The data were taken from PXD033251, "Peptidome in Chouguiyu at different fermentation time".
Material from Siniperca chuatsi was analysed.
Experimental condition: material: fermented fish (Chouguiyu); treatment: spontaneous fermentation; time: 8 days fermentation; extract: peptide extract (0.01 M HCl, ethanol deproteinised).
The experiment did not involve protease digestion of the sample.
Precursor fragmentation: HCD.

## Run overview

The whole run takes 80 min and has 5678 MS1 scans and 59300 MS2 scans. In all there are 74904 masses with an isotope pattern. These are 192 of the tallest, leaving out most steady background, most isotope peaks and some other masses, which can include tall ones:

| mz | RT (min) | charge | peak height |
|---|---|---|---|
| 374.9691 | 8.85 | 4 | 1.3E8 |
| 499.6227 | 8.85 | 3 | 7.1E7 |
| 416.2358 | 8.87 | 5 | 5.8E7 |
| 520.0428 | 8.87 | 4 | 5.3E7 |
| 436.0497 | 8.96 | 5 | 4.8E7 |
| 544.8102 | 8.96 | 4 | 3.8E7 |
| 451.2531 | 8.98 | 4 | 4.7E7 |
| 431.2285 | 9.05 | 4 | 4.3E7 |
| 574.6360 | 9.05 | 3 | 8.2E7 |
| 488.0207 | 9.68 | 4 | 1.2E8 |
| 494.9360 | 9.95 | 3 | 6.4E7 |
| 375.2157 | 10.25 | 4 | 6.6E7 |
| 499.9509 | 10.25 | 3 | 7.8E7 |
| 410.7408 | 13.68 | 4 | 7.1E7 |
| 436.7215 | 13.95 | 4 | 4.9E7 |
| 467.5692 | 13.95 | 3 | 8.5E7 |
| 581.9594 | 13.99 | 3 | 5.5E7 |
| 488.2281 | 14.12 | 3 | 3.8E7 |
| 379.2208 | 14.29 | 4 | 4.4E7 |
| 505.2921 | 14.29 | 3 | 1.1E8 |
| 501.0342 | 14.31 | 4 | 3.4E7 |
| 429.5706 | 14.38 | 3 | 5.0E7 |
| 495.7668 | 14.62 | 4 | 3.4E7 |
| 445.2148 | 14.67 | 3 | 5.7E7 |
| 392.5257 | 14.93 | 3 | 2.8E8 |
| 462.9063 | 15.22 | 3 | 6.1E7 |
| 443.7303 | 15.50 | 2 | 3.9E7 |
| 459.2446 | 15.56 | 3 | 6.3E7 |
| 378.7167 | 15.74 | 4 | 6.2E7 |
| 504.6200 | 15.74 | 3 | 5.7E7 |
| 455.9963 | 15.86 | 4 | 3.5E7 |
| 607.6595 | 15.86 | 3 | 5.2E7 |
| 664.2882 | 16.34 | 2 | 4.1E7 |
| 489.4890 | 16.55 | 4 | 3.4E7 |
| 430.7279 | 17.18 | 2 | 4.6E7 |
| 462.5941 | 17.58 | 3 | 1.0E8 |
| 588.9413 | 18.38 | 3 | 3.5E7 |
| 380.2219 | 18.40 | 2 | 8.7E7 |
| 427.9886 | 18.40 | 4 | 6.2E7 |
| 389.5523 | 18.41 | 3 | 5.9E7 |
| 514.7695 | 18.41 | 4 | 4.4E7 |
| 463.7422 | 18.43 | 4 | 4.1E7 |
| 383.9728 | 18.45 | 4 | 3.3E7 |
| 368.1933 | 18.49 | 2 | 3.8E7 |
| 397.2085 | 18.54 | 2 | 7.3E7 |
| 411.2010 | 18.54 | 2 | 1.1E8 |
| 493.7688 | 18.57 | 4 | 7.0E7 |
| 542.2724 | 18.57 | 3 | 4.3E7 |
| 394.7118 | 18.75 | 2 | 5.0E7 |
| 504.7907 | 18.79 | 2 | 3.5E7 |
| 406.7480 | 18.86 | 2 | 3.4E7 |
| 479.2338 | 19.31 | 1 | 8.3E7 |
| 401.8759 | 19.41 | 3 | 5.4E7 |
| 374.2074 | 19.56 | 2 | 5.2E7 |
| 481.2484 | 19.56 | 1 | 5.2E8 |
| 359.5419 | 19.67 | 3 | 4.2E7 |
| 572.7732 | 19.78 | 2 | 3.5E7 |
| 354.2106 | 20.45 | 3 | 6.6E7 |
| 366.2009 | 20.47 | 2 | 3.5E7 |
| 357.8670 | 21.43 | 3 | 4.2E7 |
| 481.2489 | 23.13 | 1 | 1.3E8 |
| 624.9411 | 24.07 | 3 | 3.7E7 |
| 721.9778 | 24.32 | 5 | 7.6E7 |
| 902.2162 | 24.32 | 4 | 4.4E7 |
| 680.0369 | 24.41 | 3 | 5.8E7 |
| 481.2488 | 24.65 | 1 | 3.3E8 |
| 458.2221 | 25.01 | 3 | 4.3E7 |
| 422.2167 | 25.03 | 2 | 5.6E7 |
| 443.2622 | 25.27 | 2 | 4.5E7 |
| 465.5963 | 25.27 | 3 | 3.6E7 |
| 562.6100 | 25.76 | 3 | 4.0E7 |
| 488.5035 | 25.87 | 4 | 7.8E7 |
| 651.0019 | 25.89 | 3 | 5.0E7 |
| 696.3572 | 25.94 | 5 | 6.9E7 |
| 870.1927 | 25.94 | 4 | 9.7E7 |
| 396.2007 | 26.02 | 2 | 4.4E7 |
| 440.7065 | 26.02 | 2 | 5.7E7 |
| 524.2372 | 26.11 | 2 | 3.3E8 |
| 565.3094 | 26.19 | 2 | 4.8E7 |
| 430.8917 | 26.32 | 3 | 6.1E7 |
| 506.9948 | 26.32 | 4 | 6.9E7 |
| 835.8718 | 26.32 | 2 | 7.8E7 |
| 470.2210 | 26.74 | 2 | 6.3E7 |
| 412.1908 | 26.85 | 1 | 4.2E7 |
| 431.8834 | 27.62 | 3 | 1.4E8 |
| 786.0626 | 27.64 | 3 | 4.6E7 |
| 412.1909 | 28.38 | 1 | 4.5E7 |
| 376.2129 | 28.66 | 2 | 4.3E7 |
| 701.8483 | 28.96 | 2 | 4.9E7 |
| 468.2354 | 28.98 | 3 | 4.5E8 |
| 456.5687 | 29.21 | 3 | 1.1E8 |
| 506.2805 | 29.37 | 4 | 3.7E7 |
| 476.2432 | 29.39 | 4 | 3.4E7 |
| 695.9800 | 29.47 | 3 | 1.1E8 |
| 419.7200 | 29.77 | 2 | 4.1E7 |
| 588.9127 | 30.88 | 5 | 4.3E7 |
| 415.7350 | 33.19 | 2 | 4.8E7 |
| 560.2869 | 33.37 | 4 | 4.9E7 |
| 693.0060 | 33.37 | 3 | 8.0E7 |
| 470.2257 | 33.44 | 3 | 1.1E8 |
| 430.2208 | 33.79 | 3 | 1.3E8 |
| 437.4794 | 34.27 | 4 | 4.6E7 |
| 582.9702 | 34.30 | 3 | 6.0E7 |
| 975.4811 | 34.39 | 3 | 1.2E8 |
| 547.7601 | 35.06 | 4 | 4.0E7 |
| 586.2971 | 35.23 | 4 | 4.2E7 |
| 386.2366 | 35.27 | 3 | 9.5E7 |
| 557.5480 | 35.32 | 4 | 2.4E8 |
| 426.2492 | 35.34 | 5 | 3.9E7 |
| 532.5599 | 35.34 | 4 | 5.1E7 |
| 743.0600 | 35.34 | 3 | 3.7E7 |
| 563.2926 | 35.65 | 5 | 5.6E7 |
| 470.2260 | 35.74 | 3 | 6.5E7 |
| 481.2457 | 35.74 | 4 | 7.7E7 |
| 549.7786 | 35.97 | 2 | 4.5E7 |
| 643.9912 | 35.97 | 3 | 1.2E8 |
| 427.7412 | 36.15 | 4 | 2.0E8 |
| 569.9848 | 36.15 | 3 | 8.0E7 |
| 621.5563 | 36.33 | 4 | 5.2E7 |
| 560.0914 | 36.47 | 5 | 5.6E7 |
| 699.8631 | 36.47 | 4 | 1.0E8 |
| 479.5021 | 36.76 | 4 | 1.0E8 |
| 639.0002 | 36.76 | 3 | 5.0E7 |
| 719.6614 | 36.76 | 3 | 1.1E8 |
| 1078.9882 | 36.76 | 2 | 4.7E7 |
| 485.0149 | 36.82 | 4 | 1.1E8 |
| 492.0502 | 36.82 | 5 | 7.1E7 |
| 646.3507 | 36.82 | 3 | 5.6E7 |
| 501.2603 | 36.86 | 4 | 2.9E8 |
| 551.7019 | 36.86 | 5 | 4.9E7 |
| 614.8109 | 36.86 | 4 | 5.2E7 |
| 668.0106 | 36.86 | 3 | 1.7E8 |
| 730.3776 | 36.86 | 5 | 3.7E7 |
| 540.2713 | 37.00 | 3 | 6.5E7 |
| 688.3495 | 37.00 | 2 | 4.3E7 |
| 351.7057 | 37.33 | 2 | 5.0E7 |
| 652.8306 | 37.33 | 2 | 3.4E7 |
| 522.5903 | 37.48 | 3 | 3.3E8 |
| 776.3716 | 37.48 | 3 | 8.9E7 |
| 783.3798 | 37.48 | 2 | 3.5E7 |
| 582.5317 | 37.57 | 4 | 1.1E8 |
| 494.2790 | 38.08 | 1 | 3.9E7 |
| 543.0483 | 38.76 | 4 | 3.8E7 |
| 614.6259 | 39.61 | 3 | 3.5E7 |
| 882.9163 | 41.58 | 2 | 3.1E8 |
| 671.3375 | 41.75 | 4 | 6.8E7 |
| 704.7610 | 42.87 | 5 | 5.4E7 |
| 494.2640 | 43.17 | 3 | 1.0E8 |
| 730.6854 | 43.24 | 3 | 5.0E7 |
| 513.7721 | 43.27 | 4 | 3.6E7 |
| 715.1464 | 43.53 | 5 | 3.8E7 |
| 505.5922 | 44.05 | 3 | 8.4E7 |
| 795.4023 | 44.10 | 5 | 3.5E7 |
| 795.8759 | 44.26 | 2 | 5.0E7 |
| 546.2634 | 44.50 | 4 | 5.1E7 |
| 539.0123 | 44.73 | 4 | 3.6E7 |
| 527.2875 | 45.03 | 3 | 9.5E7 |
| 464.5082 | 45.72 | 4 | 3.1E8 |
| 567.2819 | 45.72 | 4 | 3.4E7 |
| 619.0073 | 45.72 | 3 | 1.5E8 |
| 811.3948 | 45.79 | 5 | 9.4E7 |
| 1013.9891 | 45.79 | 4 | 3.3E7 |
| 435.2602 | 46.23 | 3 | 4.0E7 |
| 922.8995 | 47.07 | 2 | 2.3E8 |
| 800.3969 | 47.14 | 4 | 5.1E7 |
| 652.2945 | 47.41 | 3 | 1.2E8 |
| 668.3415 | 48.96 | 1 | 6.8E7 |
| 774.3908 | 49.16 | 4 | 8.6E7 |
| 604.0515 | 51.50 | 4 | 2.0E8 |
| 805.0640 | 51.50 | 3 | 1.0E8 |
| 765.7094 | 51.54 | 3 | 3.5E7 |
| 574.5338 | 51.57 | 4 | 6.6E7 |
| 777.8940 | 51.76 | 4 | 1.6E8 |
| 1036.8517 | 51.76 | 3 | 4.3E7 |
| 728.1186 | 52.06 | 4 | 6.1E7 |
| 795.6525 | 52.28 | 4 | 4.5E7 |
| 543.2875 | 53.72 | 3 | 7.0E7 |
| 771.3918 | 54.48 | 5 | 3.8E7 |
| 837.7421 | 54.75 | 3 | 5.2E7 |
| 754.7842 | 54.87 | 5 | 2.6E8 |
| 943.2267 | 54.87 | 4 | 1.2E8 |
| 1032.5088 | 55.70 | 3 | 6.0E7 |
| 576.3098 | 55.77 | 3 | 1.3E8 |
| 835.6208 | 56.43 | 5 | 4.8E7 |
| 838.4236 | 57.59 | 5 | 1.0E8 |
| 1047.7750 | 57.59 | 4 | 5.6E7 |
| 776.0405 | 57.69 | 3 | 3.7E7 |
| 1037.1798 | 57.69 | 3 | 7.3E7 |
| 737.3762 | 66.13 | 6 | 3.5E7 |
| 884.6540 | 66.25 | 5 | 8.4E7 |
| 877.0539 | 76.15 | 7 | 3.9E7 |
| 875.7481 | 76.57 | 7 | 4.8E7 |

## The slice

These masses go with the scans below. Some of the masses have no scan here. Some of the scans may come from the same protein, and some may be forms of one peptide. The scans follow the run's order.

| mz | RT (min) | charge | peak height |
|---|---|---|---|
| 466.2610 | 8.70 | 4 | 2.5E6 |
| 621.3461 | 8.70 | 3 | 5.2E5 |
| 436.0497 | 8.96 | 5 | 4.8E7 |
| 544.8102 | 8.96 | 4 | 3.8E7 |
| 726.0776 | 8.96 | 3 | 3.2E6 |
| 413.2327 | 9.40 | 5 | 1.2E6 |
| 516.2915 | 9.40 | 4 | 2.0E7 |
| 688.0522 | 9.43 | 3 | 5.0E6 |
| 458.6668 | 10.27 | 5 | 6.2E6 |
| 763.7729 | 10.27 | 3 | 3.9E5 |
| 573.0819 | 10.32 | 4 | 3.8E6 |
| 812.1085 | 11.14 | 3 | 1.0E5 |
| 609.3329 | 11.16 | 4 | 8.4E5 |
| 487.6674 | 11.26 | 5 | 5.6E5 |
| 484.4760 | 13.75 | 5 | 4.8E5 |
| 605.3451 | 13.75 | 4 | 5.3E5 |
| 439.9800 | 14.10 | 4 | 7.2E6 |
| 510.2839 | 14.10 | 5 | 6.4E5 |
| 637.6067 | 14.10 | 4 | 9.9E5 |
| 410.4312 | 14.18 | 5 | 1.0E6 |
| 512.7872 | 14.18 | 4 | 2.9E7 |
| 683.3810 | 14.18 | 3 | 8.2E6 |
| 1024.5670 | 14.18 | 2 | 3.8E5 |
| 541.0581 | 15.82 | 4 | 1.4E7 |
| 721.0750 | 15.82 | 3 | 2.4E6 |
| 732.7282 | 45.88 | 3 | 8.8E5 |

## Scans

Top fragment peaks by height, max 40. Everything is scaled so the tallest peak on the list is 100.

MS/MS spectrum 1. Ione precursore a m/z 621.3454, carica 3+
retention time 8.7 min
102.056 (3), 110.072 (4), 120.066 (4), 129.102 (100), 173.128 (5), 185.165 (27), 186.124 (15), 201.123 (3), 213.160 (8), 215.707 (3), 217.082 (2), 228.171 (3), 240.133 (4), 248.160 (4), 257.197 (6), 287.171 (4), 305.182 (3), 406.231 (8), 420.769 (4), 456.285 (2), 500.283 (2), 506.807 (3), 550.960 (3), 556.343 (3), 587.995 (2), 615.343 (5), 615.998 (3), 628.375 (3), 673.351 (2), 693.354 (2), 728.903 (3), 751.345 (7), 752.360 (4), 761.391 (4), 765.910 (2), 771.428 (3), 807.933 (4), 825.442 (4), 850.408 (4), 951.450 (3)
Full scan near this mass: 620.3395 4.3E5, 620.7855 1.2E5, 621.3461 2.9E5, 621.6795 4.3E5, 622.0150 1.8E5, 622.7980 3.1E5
Matched peaks: 120.066 (y1 +T), 248.160 (y2 +K), 305.182 (y3 +G), 406.231 (y4 +T), 751.345 (y7 +ETD), 850.408 (y8 +V), 951.450 (y9 +T), 761.391 (y15^2+), 825.442 (y16^2+ +K), 213.160 (b2 +LV), 420.769 (b8^2+), 456.285 (b9^2+ +A), 506.807 (b10^2+ +T), 556.343 (b11^2+ +V), 728.903 (b14^2+ +ETD), 807.933 (b16^2+ +TG), 102.056 (y1-18), 287.171 (y3-18), 185.165 (a2), 615.343 (precursor-18^3+)
Proposed peptides:
- LVKKEGGKATVETDTGKT - firm, 99%
Source protein: Fast skeletal muscle myosin heavy chain isoform 3 (G0YU50, Siniperca chuatsi)

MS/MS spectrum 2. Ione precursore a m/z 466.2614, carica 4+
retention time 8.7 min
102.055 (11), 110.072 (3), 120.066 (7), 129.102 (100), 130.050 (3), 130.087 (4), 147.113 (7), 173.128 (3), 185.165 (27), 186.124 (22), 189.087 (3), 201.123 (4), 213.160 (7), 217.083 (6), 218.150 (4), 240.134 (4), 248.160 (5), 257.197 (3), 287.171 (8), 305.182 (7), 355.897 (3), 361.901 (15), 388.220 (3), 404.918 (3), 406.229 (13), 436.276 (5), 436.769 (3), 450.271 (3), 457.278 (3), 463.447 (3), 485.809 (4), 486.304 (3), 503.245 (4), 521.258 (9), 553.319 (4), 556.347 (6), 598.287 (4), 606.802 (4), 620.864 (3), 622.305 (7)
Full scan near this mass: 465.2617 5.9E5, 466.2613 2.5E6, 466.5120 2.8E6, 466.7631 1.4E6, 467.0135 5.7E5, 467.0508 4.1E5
Same neutral mass as scan 1, in a different charge state and at about the same time. The peaks in common include that scan's b2, b11^2+, y1, y2, y3 and y4.
Matched peaks: 120.066 (y1 +T), 248.160 (y2 +K), 305.182 (y3 +G), 406.229 (y4 +T), 521.258 (y5 +D), 622.305 (y6 +T), 213.160 (b2 +LV), 556.347 (b11^2+), 620.864 (b12^2+ +E), 102.055 (y1-18), 287.171 (y3-18), 388.220 (y4-18), 503.245 (y5-18), 185.165 (a2)
Proposed peptides:
- LVKKEGGKATVETDTGKT - good, 90%
Source protein: Fast skeletal muscle myosin heavy chain isoform 3 (G0YU50, Siniperca chuatsi)

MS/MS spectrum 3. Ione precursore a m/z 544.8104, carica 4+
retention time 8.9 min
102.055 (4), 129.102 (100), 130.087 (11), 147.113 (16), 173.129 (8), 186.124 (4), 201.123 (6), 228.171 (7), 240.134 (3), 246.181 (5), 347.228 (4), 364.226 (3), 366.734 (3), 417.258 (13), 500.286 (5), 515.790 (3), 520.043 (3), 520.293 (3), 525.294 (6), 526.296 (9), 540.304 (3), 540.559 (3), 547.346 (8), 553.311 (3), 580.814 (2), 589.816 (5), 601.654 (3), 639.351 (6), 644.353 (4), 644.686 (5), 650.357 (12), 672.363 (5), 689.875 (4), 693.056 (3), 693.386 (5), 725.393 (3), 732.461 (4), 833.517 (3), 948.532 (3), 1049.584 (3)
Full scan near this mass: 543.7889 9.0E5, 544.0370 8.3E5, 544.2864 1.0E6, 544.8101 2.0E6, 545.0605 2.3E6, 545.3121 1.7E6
Matched peaks: 147.113 (y1 +K), 246.181 (y2 +V), 347.228 (y3 +T), 547.346 (y5 +TV), 732.461 (y7 +GK), 366.734 (y7^2+), 833.517 (y8 +T), 417.258 (y8^2+), 948.532 (y9 +D), 1049.584 (y10 +T), 525.294 (y10^2+), 589.816 (y11^2+ +E), 639.351 (y12^2+ +V), 689.875 (y13^2+ +T), 725.393 (y14^2+ +A), 650.357 (y19^3+), 693.056 (y20^3+ +K), 520.043 (y20^4+), 228.171 (b2 +VK), 364.226 (b7^2+), 672.363 (b13^2+), 644.353 (b19^3+), 129.102 (y1-18), 130.087 (y1-17), 580.814 (y11-18^2+), 540.304 (precursor-18^4+), 540.559 (precursor-17^4+), 173.129 (internal TV-28), 186.124 (internal GK), 201.123 (internal TV), 102.055 (immonium E), 520.293 (y20^4+ isotope), 644.686 (b19^3+ isotope), 693.386 (y20^3+ isotope)
Proposed peptides:
- VKKEGGKATVETDTGKTVTVK - firm, 99%
Source protein: Fast skeletal muscle myosin heavy chain isoform 3 (G0YU50, Siniperca chuatsi)

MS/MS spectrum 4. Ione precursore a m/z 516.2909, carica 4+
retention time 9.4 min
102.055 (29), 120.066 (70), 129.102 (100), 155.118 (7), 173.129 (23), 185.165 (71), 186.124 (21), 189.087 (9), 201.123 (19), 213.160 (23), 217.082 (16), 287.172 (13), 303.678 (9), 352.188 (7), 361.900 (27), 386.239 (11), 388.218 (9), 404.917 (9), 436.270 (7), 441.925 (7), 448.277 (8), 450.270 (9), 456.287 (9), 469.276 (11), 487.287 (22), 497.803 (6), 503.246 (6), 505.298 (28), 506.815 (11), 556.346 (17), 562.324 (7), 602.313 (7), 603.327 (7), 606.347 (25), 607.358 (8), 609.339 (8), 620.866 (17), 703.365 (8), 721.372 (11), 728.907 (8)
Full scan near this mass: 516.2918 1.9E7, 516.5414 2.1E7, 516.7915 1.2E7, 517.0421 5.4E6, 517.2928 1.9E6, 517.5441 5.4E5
Compared with scan 2, the neutral mass is about 200.12 Da heavier. The peaks in common include that scan's b2, b11^2+, b12^2+ and y1. Moved by the same mass: that scan's y2 to 448.277 (y4 here), y3 to 505.298 (y5 here), y4 to 606.347 (y6 here), y5 to 721.372 (y7 here).
Matched peaks: 120.066 (y1 +T), 448.277 (y4 +KTV), 505.298 (y5 +G), 606.347 (y6 +T), 303.678 (y6^2+), 721.372 (y7 +D), 213.160 (b2 +LV), 456.287 (b9^2+), 506.815 (b10^2+ +T), 556.346 (b11^2+ +V), 620.866 (b12^2+ +E), 728.907 (b14^2+ +TD), 102.055 (y1-18), 201.123 (y2-18), 487.287 (y5-18), 703.365 (y7-18), 352.188 (y7-18^2+), 497.803 (b10-18^2+), 185.165 (a2), 186.124 (internal GK), 189.087 (internal TD-28), 217.082 (internal TD), 287.172 (internal TGK), 386.239 (internal KKE), 388.218 (internal TGKT)
Proposed peptides:
- LVKKEGGKATVETDTGKTVT - firm, 99%
Source protein: Fast skeletal muscle myosin heavy chain isoform 3 (G0YU50, Siniperca chuatsi)

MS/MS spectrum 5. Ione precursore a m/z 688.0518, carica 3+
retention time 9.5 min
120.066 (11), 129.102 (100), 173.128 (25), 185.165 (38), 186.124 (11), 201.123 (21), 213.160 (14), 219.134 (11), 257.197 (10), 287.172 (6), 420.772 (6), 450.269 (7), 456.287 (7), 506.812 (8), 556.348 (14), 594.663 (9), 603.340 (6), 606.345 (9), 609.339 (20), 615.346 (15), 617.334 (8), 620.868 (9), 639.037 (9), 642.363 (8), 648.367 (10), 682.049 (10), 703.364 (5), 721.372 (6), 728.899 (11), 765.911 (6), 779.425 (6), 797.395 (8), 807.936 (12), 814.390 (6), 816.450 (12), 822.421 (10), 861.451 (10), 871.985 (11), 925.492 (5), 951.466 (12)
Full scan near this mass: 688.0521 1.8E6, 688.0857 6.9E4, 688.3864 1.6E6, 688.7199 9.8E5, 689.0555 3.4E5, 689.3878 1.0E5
Same neutral mass as scan 4, in a different charge state and at about the same time. The peaks in common include scan 4's b9^2+, b10^2+, b11^2+, b12^2+, b14^2+, y1, y6 and y7.
Matched peaks: 120.066 (y1 +T), 219.134 (y2 +V), 606.345 (y6), 721.372 (y7 +D), 822.421 (y8 +T), 951.466 (y9 +E), 797.395 (y16^2+), 861.451 (y17^2+ +K), 925.492 (y18^2+ +K), 617.334 (y18^3+), 213.160 (b2 +LV), 420.772 (b8^2+), 456.287 (b9^2+ +A), 506.812 (b10^2+ +T), 556.348 (b11^2+ +V), 620.868 (b12^2+ +E), 728.899 (b14^2+ +TD), 779.425 (b15^2+ +T), 807.936 (b16^2+ +G), 871.985 (b17^2+ +K), 201.123 (y2-18), 703.364 (y7-18), 185.165 (a2), 682.049 (precursor-18^3+), 186.124 (internal GK), 257.197 (internal KK), 287.172 (internal TGK)
Proposed peptides:
- LVKKEGGKATVETDTGKTVT - firm, 99%
Source protein: Fast skeletal muscle myosin heavy chain isoform 3 (G0YU50, Siniperca chuatsi)

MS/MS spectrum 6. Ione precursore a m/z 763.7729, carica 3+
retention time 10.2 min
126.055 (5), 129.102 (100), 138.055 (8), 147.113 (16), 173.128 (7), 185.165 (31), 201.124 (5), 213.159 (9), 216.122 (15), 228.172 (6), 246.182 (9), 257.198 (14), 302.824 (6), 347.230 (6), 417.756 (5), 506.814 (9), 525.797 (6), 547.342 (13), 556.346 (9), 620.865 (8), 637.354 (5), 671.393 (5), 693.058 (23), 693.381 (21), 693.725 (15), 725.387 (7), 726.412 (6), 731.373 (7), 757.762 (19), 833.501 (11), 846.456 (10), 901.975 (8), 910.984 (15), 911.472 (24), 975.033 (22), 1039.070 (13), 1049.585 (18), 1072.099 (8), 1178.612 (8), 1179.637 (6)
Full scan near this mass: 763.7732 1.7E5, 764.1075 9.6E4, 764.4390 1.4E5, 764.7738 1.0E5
Relative to scan 3, the neutral mass is about 113.08 Da heavier. The peaks in common include scan 3's y1, y2, y3, y5, y8, y10, y14^2+ and y20^3+.
Matched peaks: 147.113 (y1 +K), 246.182 (y2 +V), 347.230 (y3 +T), 547.342 (y5 +TV), 833.501 (y8 +TGK), 1049.585 (y10 +TD), 1178.612 (y11 +E), 725.387 (y14^2+ +ATV), 846.456 (y17^2+ +GGK), 910.984 (y18^2+ +E), 975.033 (y19^2+ +K), 1039.070 (y20^2+ +K), 693.058 (y20^3+), 213.159 (b2 +LV), 506.814 (b10^2+), 556.346 (b11^2+ +V), 620.865 (b12^2+ +E), 671.393 (b13^2+ +T), 1072.099 (b21^2+), 129.102 (y1-18), 228.172 (y2-18), 901.975 (y18-18^2+), 185.165 (a2), 757.762 (precursor-18^3+), 173.128 (internal TV-28), 201.124 (internal TV), 257.198 (internal KK)
Proposed peptides:
- LVKKEGGKATVETDTGKTVTVK - firm, 99%
Source protein: Fast skeletal muscle myosin heavy chain isoform 3 (G0YU50, Siniperca chuatsi)

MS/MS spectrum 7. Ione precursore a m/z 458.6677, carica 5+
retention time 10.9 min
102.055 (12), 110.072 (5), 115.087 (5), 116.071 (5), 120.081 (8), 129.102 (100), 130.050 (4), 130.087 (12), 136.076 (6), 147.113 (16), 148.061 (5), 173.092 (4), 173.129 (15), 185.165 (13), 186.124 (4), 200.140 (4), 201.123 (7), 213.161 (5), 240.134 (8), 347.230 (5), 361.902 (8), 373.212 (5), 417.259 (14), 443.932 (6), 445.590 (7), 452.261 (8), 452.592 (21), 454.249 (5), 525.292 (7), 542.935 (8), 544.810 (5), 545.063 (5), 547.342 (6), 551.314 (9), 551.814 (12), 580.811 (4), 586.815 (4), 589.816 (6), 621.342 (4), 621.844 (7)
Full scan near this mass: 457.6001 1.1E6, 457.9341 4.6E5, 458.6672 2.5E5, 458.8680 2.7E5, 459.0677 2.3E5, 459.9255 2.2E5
Same neutral mass as scan 6, at another charge. Recurring here: that scan's b2, y1, y3 and y5.
Matched peaks: 147.113 (y1 +K), 347.230 (y3 +TV), 547.342 (y5 +TV), 417.259 (y8^2+ +TGK), 525.292 (y10^2+ +TD), 589.816 (y11^2+ +E), 213.161 (b2 +LV), 200.140 (b5^3+ +KKE), 129.102 (y1-18), 130.087 (y1-17), 580.811 (y11-18^2+), 185.165 (a2), 102.055 (immonium E)
Proposed peptides:
- LVKKEGGKATVETDTGKTVTVK - good, 90%
Source protein: Fast skeletal muscle myosin heavy chain isoform 3 (G0YU50, Siniperca chuatsi)

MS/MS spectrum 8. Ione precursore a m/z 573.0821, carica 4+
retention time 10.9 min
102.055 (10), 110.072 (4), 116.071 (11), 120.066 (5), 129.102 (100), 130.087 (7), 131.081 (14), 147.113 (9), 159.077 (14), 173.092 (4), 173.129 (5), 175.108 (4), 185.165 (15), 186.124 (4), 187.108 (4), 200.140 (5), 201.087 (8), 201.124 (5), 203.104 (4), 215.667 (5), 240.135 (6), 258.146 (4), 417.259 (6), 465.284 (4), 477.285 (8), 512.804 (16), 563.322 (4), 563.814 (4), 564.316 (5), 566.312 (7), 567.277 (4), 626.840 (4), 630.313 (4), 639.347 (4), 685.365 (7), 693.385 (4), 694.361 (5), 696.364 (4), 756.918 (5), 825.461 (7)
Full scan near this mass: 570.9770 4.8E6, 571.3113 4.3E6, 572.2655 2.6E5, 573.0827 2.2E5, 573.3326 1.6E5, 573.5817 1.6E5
Compared with scan 3, the neutral mass is about 113.09 Da heavier. Shared peaks include that scan's y1, y8^2+ and y12^2+.
Matched peaks: 147.113 (y1 +K), 417.259 (y8^2+), 639.347 (y12^2+), 129.102 (y1-18), 130.087 (y1-17), 185.165 (a2), 102.055 (immonium E)
Proposed peptides:
- LVKKEGGKATVETDTGKTVTVK - tentative, 60%
- another sequence or form - tentative, 40%
Source protein: Fast skeletal muscle myosin heavy chain isoform 3 (G0YU50, Siniperca chuatsi), if the peptide is right

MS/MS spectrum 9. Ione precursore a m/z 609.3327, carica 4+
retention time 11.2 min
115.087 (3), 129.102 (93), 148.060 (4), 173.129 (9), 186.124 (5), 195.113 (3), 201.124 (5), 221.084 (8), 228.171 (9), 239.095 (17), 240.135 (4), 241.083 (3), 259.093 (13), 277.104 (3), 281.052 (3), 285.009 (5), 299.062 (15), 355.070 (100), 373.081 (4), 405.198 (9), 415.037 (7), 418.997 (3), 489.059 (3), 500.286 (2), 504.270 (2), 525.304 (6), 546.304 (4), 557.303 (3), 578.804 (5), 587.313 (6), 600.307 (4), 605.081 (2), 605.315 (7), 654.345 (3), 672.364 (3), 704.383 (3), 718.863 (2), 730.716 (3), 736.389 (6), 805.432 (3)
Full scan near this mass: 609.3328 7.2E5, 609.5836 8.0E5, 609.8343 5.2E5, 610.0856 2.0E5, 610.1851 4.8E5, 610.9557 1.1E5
Compared with scan 3, this peptide measures about 258.09 Da heavier. Recurring here: that scan's b2 and b13^2+. Shifted by that mass, divided by the ion's charge: that scan's y1 to 405.198 (y3 here), y2 to 504.270 (y4 here), y3 to 605.315 (y5 here), y5 to 805.432 (y7 here), y8^2+ to 546.304 (y10^2+ here).
Matched peaks: 148.060 (y1 +E), 277.104 (y2 +E), 405.198 (y3 +K), 504.270 (y4 +V), 605.315 (y5 +T), 704.383 (y6 +V), 805.432 (y7 +T), 546.304 (y10^2+ +TGK), 654.345 (y12^2+ +TD), 718.863 (y13^2+ +E), 736.389 (y21^3+), 228.171 (b2 +VK), 672.364 (b13^2+), 259.093 (y2-18), 587.313 (y5-18), 525.304 (b5-17), 605.081 (precursor-17^4+)
Proposed peptides:
- VKKEGGKATVETDTGKTVTVKEE - firm, 99%
Source protein: Fast skeletal muscle myosin heavy chain isoform 3 (G0YU50, Siniperca chuatsi)

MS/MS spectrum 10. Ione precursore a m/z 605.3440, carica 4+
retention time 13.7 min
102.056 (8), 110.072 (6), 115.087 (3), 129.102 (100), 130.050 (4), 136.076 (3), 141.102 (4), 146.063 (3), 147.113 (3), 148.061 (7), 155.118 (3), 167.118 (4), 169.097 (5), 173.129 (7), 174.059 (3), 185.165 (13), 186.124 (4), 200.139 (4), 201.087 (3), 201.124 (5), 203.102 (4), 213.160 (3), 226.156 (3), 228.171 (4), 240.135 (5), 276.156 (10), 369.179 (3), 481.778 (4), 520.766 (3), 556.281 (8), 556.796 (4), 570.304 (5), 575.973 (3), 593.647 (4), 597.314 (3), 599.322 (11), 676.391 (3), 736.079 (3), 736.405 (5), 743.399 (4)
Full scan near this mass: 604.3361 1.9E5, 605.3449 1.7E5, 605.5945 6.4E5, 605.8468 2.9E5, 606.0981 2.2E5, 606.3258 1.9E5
Relative to scan 7, the neutral mass is about 129.04 Da heavier. Shared peaks include scan 7's b2 and b5^3+. Moved by the same mass, divided by the ion's charge: scan 7's y1 to 276.156 (y2 here), y5 to 676.391 (y6 here), y8^2+ to 481.778 (y9^2+ here).
Matched peaks: 148.061 (y1 +E), 276.156 (y2 +K), 676.391 (y6), 481.778 (y9^2+ +TGK), 736.079 (y21^3+), 213.160 (b2 +LV), 200.139 (b5^3+ +KKE), 130.050 (y1-18), 185.165 (a2), 102.056 (immonium E)
Proposed peptides:
- LVKKEGGKATVETDTGKTVTVKE - good, 90%
Source protein: Fast skeletal muscle myosin heavy chain isoform 3 (G0YU50, Siniperca chuatsi)

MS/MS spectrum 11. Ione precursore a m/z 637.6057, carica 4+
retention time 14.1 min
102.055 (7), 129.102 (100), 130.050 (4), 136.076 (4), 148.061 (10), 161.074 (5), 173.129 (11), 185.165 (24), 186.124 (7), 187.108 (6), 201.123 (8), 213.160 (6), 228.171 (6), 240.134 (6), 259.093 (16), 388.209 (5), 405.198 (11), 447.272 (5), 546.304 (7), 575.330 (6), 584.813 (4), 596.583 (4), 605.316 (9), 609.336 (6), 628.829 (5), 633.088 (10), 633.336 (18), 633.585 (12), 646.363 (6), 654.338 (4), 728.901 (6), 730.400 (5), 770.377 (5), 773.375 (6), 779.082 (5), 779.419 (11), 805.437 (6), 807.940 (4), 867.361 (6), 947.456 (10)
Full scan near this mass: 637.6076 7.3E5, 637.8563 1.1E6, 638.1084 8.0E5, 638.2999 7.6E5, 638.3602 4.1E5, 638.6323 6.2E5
Relative to scan 9, this peptide measures about 113.09 Da heavier. The peaks in common include that scan's y1, y3, y5, y7, y10^2+ and y12^2+. Shifted by that mass, divided by the ion's charge: that scan's b13^2+ to 728.901 (b14^2+ here).
Matched peaks: 148.061 (y1 +E), 405.198 (y3 +KE), 605.316 (y5 +TV), 805.437 (y7 +TV), 546.304 (y10^2+ +TGK), 654.338 (y12^2+ +TD), 779.082 (y22^3+), 609.336 (y23^4+ +V), 213.160 (b2 +LV), 728.901 (b14^2+), 779.419 (b15^2+ +T), 807.940 (b16^2+ +G), 130.050 (y1-18), 259.093 (y2-18), 185.165 (a2), 633.336 (precursor-17^4+), 102.055 (immonium E), 633.585 (precursor-17^4+ isotope)
Proposed peptides:
- LVKKEGGKATVETDTGKTVTVKEE - good, 90%
Source protein: Fast skeletal muscle myosin heavy chain isoform 3 (G0YU50, Siniperca chuatsi)

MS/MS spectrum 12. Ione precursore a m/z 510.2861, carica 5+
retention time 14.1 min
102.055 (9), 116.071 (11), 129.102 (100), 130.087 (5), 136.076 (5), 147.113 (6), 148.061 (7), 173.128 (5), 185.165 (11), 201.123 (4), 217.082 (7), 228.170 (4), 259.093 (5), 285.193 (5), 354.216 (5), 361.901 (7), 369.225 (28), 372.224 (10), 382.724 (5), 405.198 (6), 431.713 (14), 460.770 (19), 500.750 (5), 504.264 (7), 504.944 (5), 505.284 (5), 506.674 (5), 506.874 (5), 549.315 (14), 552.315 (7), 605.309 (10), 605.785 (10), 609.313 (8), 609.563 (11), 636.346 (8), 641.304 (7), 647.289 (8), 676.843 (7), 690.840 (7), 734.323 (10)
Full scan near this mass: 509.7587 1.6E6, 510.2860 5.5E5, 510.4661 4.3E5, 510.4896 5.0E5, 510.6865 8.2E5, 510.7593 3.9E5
The same neutral mass as scan 11, in a different charge state and at about the same time. Recurring here: that scan's y1, y3 and y5.
Matched peaks: 148.061 (y1 +E), 405.198 (y3 +KE), 504.264 (y4 +V), 605.309 (y5 +T), 259.093 (y2-18), 185.165 (a2), 506.674 (precursor-18^5+), 506.874 (precursor-17^5+), 102.055 (immonium E)
Proposed peptides:
- LVKKEGGKATVETDTGKTVTVKEE - tentative, 60%
- another sequence or form - tentative, 40%
Source protein: Fast skeletal muscle myosin heavy chain isoform 3 (G0YU50, Siniperca chuatsi), if the peptide is right

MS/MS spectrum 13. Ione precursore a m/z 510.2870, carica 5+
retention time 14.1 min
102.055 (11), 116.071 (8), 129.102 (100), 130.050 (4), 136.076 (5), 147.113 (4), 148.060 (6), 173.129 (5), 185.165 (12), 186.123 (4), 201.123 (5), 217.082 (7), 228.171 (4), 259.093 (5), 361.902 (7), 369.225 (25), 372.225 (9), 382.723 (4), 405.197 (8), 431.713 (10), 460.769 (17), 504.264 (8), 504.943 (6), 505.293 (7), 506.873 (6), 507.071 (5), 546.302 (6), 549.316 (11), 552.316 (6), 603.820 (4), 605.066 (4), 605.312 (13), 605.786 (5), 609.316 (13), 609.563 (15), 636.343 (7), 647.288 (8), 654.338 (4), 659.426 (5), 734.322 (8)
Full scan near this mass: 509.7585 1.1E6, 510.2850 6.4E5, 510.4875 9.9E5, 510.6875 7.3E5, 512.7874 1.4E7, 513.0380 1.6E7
The same neutral mass as scan 11, in a different charge state and at about the same time. Recurring here: that scan's y1, y3, y5, y10^2+ and y12^2+.
Matched peaks: 148.060 (y1 +E), 405.197 (y3 +KE), 504.264 (y4 +V), 605.312 (y5 +T), 546.302 (y10^2+), 603.820 (y11^2+ +D), 654.338 (y12^2+ +T), 130.050 (y1-18), 259.093 (y2-18), 185.165 (a2), 506.873 (precursor-17^5+), 102.055 (immonium E), 507.071 (precursor-17^5+ isotope)
Proposed peptides:
- LVKKEGGKATVETDTGKTVTVKEE - good, 90%
Source protein: Fast skeletal muscle myosin heavy chain isoform 3 (G0YU50, Siniperca chuatsi)

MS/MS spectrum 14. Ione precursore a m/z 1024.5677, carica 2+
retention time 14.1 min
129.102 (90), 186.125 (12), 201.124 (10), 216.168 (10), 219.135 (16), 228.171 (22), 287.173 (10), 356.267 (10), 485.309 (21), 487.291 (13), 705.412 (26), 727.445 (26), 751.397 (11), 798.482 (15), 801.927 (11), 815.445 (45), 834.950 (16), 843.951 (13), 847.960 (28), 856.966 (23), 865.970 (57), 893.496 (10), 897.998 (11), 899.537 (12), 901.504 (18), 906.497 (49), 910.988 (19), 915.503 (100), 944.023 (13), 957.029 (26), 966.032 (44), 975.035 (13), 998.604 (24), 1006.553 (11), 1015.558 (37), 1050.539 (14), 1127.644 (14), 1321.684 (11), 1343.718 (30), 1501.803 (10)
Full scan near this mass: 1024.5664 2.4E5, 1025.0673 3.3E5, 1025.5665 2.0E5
Relative to scan 3, the neutral mass is about 128.09 Da lighter. The peaks in common include scan 3's b2. Shifted by that mass: scan 3's y3 to 219.135 (y2 here), y8 to 705.412 (y7 here).
Matched peaks: 219.135 (y2 +TV), 705.412 (y7), 1050.539 (y10 +ETD), 1321.684 (y13 +ATV), 910.988 (y18^2+), 975.035 (y19^2+ +K), 228.171 (b2 +VK), 356.267 (b3 +K), 485.309 (b4 +E), 727.445 (b7 +GGK), 798.482 (b8 +A), 899.537 (b9 +T), 998.604 (b10 +V), 1127.644 (b11 +E), 1343.718 (b13 +TD), 1501.803 (b15 +TG), 751.397 (b15^2+), 815.445 (b16^2+ +K), 865.970 (b17^2+ +T), 915.503 (b18^2+ +V), 966.032 (b19^2+ +T), 201.124 (y2-18), 856.966 (b17-18^2+), 906.497 (b18-18^2+), 957.029 (b19-18^2+), 1015.558 (precursor-18^2+), 186.125 (internal GK), 287.173 (internal TGK)
Proposed peptides:
- VKKEGGKATVETDTGKTVTV - firm, 99%
Source protein: Fast skeletal muscle myosin heavy chain isoform 3 (G0YU50, Siniperca chuatsi)

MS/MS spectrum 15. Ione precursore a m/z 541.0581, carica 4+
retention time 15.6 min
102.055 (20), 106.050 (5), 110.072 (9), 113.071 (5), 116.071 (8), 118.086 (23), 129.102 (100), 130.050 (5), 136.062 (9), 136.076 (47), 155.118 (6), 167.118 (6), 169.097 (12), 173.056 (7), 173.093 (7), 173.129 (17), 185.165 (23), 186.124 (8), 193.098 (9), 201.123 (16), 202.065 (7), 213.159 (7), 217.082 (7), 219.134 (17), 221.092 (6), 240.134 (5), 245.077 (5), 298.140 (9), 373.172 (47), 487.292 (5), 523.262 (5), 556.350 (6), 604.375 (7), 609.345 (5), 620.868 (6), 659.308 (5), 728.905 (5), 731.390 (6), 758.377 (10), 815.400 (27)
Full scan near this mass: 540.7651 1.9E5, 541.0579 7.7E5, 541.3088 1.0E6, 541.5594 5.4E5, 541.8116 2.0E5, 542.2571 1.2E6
Relative to scan 4, the neutral mass is about 99.07 Da heavier. Shared peaks include that scan's b2, b11^2+, b12^2+ and b14^2+. Shifted by that mass: scan 4's y1 to 219.134 (y2 here), y5 to 604.375 (y6 here).
Matched peaks: 118.086 (y1 +V), 219.134 (y2 +T), 604.375 (y6), 213.159 (b2 +LV), 556.350 (b11^2+), 620.868 (b12^2+ +E), 728.905 (b14^2+ +TD), 201.123 (y2-18), 185.165 (a2), 102.055 (immonium E)
Proposed peptides:
- LVKKEGGKATVETDTGKTVTV - good, 90%
Source protein: Fast skeletal muscle myosin heavy chain isoform 3 (G0YU50, Siniperca chuatsi)

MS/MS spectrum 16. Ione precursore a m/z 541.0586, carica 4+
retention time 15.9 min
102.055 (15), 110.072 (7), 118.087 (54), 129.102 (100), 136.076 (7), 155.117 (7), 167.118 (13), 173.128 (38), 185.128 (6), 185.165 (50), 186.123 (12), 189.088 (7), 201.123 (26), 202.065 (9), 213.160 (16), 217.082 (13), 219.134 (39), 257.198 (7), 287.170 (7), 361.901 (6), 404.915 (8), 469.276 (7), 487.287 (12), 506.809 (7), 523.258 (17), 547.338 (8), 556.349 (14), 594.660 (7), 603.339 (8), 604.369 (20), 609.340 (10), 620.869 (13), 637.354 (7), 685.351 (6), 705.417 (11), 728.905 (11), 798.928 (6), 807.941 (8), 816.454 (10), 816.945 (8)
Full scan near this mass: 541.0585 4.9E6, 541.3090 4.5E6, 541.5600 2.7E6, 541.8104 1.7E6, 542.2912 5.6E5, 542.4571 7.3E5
Same precursor as scan 15 and at about the same time. The peaks in common include that scan's b2, b11^2+, b12^2+, b14^2+, y1, y2 and y6.
Matched peaks: 118.087 (y1 +V), 219.134 (y2 +T), 604.369 (y6), 705.417 (y7 +T), 213.160 (b2 +LV), 506.809 (b10^2+), 556.349 (b11^2+ +V), 620.869 (b12^2+ +E), 728.905 (b14^2+ +TD), 807.941 (b16^2+ +TG), 201.123 (y2-18), 798.928 (b16-18^2+), 185.165 (a2), 186.123 (internal GK), 189.088 (internal TD-28), 217.082 (internal TD), 257.198 (internal KK), 287.170 (internal TGK), 102.055 (immonium E)
Proposed peptides:
- LVKKEGGKATVETDTGKTVTV - good, 90%
Source protein: Fast skeletal muscle myosin heavy chain isoform 3 (G0YU50, Siniperca chuatsi)

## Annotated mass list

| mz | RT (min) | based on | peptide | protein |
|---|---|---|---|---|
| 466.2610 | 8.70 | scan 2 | LVKKEGGKATVETDTGKT | Fast skeletal muscle myosin heavy chain isoform 3 (G0YU50) |
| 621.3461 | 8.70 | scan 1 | LVKKEGGKATVETDTGKT | Fast skeletal muscle myosin heavy chain isoform 3 (G0YU50) |
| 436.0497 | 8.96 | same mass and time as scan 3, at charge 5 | VKKEGGKATVETDTGKTVTVK | Fast skeletal muscle myosin heavy chain isoform 3 (G0YU50) |
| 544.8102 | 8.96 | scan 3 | VKKEGGKATVETDTGKTVTVK | Fast skeletal muscle myosin heavy chain isoform 3 (G0YU50) |
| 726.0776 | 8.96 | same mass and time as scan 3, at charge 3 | VKKEGGKATVETDTGKTVTVK | Fast skeletal muscle myosin heavy chain isoform 3 (G0YU50) |
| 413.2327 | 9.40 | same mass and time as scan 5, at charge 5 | LVKKEGGKATVETDTGKTVT | Fast skeletal muscle myosin heavy chain isoform 3 (G0YU50) |
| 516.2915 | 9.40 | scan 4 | LVKKEGGKATVETDTGKTVT | Fast skeletal muscle myosin heavy chain isoform 3 (G0YU50) |
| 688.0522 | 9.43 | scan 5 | LVKKEGGKATVETDTGKTVT | Fast skeletal muscle myosin heavy chain isoform 3 (G0YU50) |
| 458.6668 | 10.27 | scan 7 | LVKKEGGKATVETDTGKTVTVK | Fast skeletal muscle myosin heavy chain isoform 3 (G0YU50) |
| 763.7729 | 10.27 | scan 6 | LVKKEGGKATVETDTGKTVTVK | Fast skeletal muscle myosin heavy chain isoform 3 (G0YU50) |
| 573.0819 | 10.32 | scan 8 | LVKKEGGKATVETDTGKTVTVK (uncertain) | Fast skeletal muscle myosin heavy chain isoform 3 (G0YU50), if the peptide is right |
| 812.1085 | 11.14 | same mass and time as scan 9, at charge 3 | VKKEGGKATVETDTGKTVTVKEE | Fast skeletal muscle myosin heavy chain isoform 3 (G0YU50) |
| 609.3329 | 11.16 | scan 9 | VKKEGGKATVETDTGKTVTVKEE | Fast skeletal muscle myosin heavy chain isoform 3 (G0YU50) |
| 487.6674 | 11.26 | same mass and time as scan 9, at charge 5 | VKKEGGKATVETDTGKTVTVKEE | Fast skeletal muscle myosin heavy chain isoform 3 (G0YU50) |
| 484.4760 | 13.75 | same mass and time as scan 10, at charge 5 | LVKKEGGKATVETDTGKTVTVKE | Fast skeletal muscle myosin heavy chain isoform 3 (G0YU50) |
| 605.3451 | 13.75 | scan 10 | LVKKEGGKATVETDTGKTVTVKE | Fast skeletal muscle myosin heavy chain isoform 3 (G0YU50) |
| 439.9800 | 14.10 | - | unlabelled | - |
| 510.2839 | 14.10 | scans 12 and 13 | LVKKEGGKATVETDTGKTVTVKEE | Fast skeletal muscle myosin heavy chain isoform 3 (G0YU50) |
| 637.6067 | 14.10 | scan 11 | LVKKEGGKATVETDTGKTVTVKEE | Fast skeletal muscle myosin heavy chain isoform 3 (G0YU50) |
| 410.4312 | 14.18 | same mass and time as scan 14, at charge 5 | VKKEGGKATVETDTGKTVTV | Fast skeletal muscle myosin heavy chain isoform 3 (G0YU50) |
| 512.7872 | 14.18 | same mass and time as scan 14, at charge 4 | VKKEGGKATVETDTGKTVTV | Fast skeletal muscle myosin heavy chain isoform 3 (G0YU50) |
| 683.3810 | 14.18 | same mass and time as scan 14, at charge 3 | VKKEGGKATVETDTGKTVTV | Fast skeletal muscle myosin heavy chain isoform 3 (G0YU50) |
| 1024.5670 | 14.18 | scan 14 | VKKEGGKATVETDTGKTVTV | Fast skeletal muscle myosin heavy chain isoform 3 (G0YU50) |
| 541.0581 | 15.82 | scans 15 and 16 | LVKKEGGKATVETDTGKTVTV | Fast skeletal muscle myosin heavy chain isoform 3 (G0YU50) |
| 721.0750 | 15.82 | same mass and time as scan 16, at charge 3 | LVKKEGGKATVETDTGKTVTV | Fast skeletal muscle myosin heavy chain isoform 3 (G0YU50) |
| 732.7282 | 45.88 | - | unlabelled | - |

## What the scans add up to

- Scans 1, 2, 3, 4, 5, 6, 7, 9, 10, 11, 13, 14, 15 and 16: 9 peptides of Fast skeletal muscle myosin heavy chain isoform 3 (G0YU50, Siniperca chuatsi). These scans cover residues 52-75 of its 1937 residues. Scans 8 and 12 may belong here too.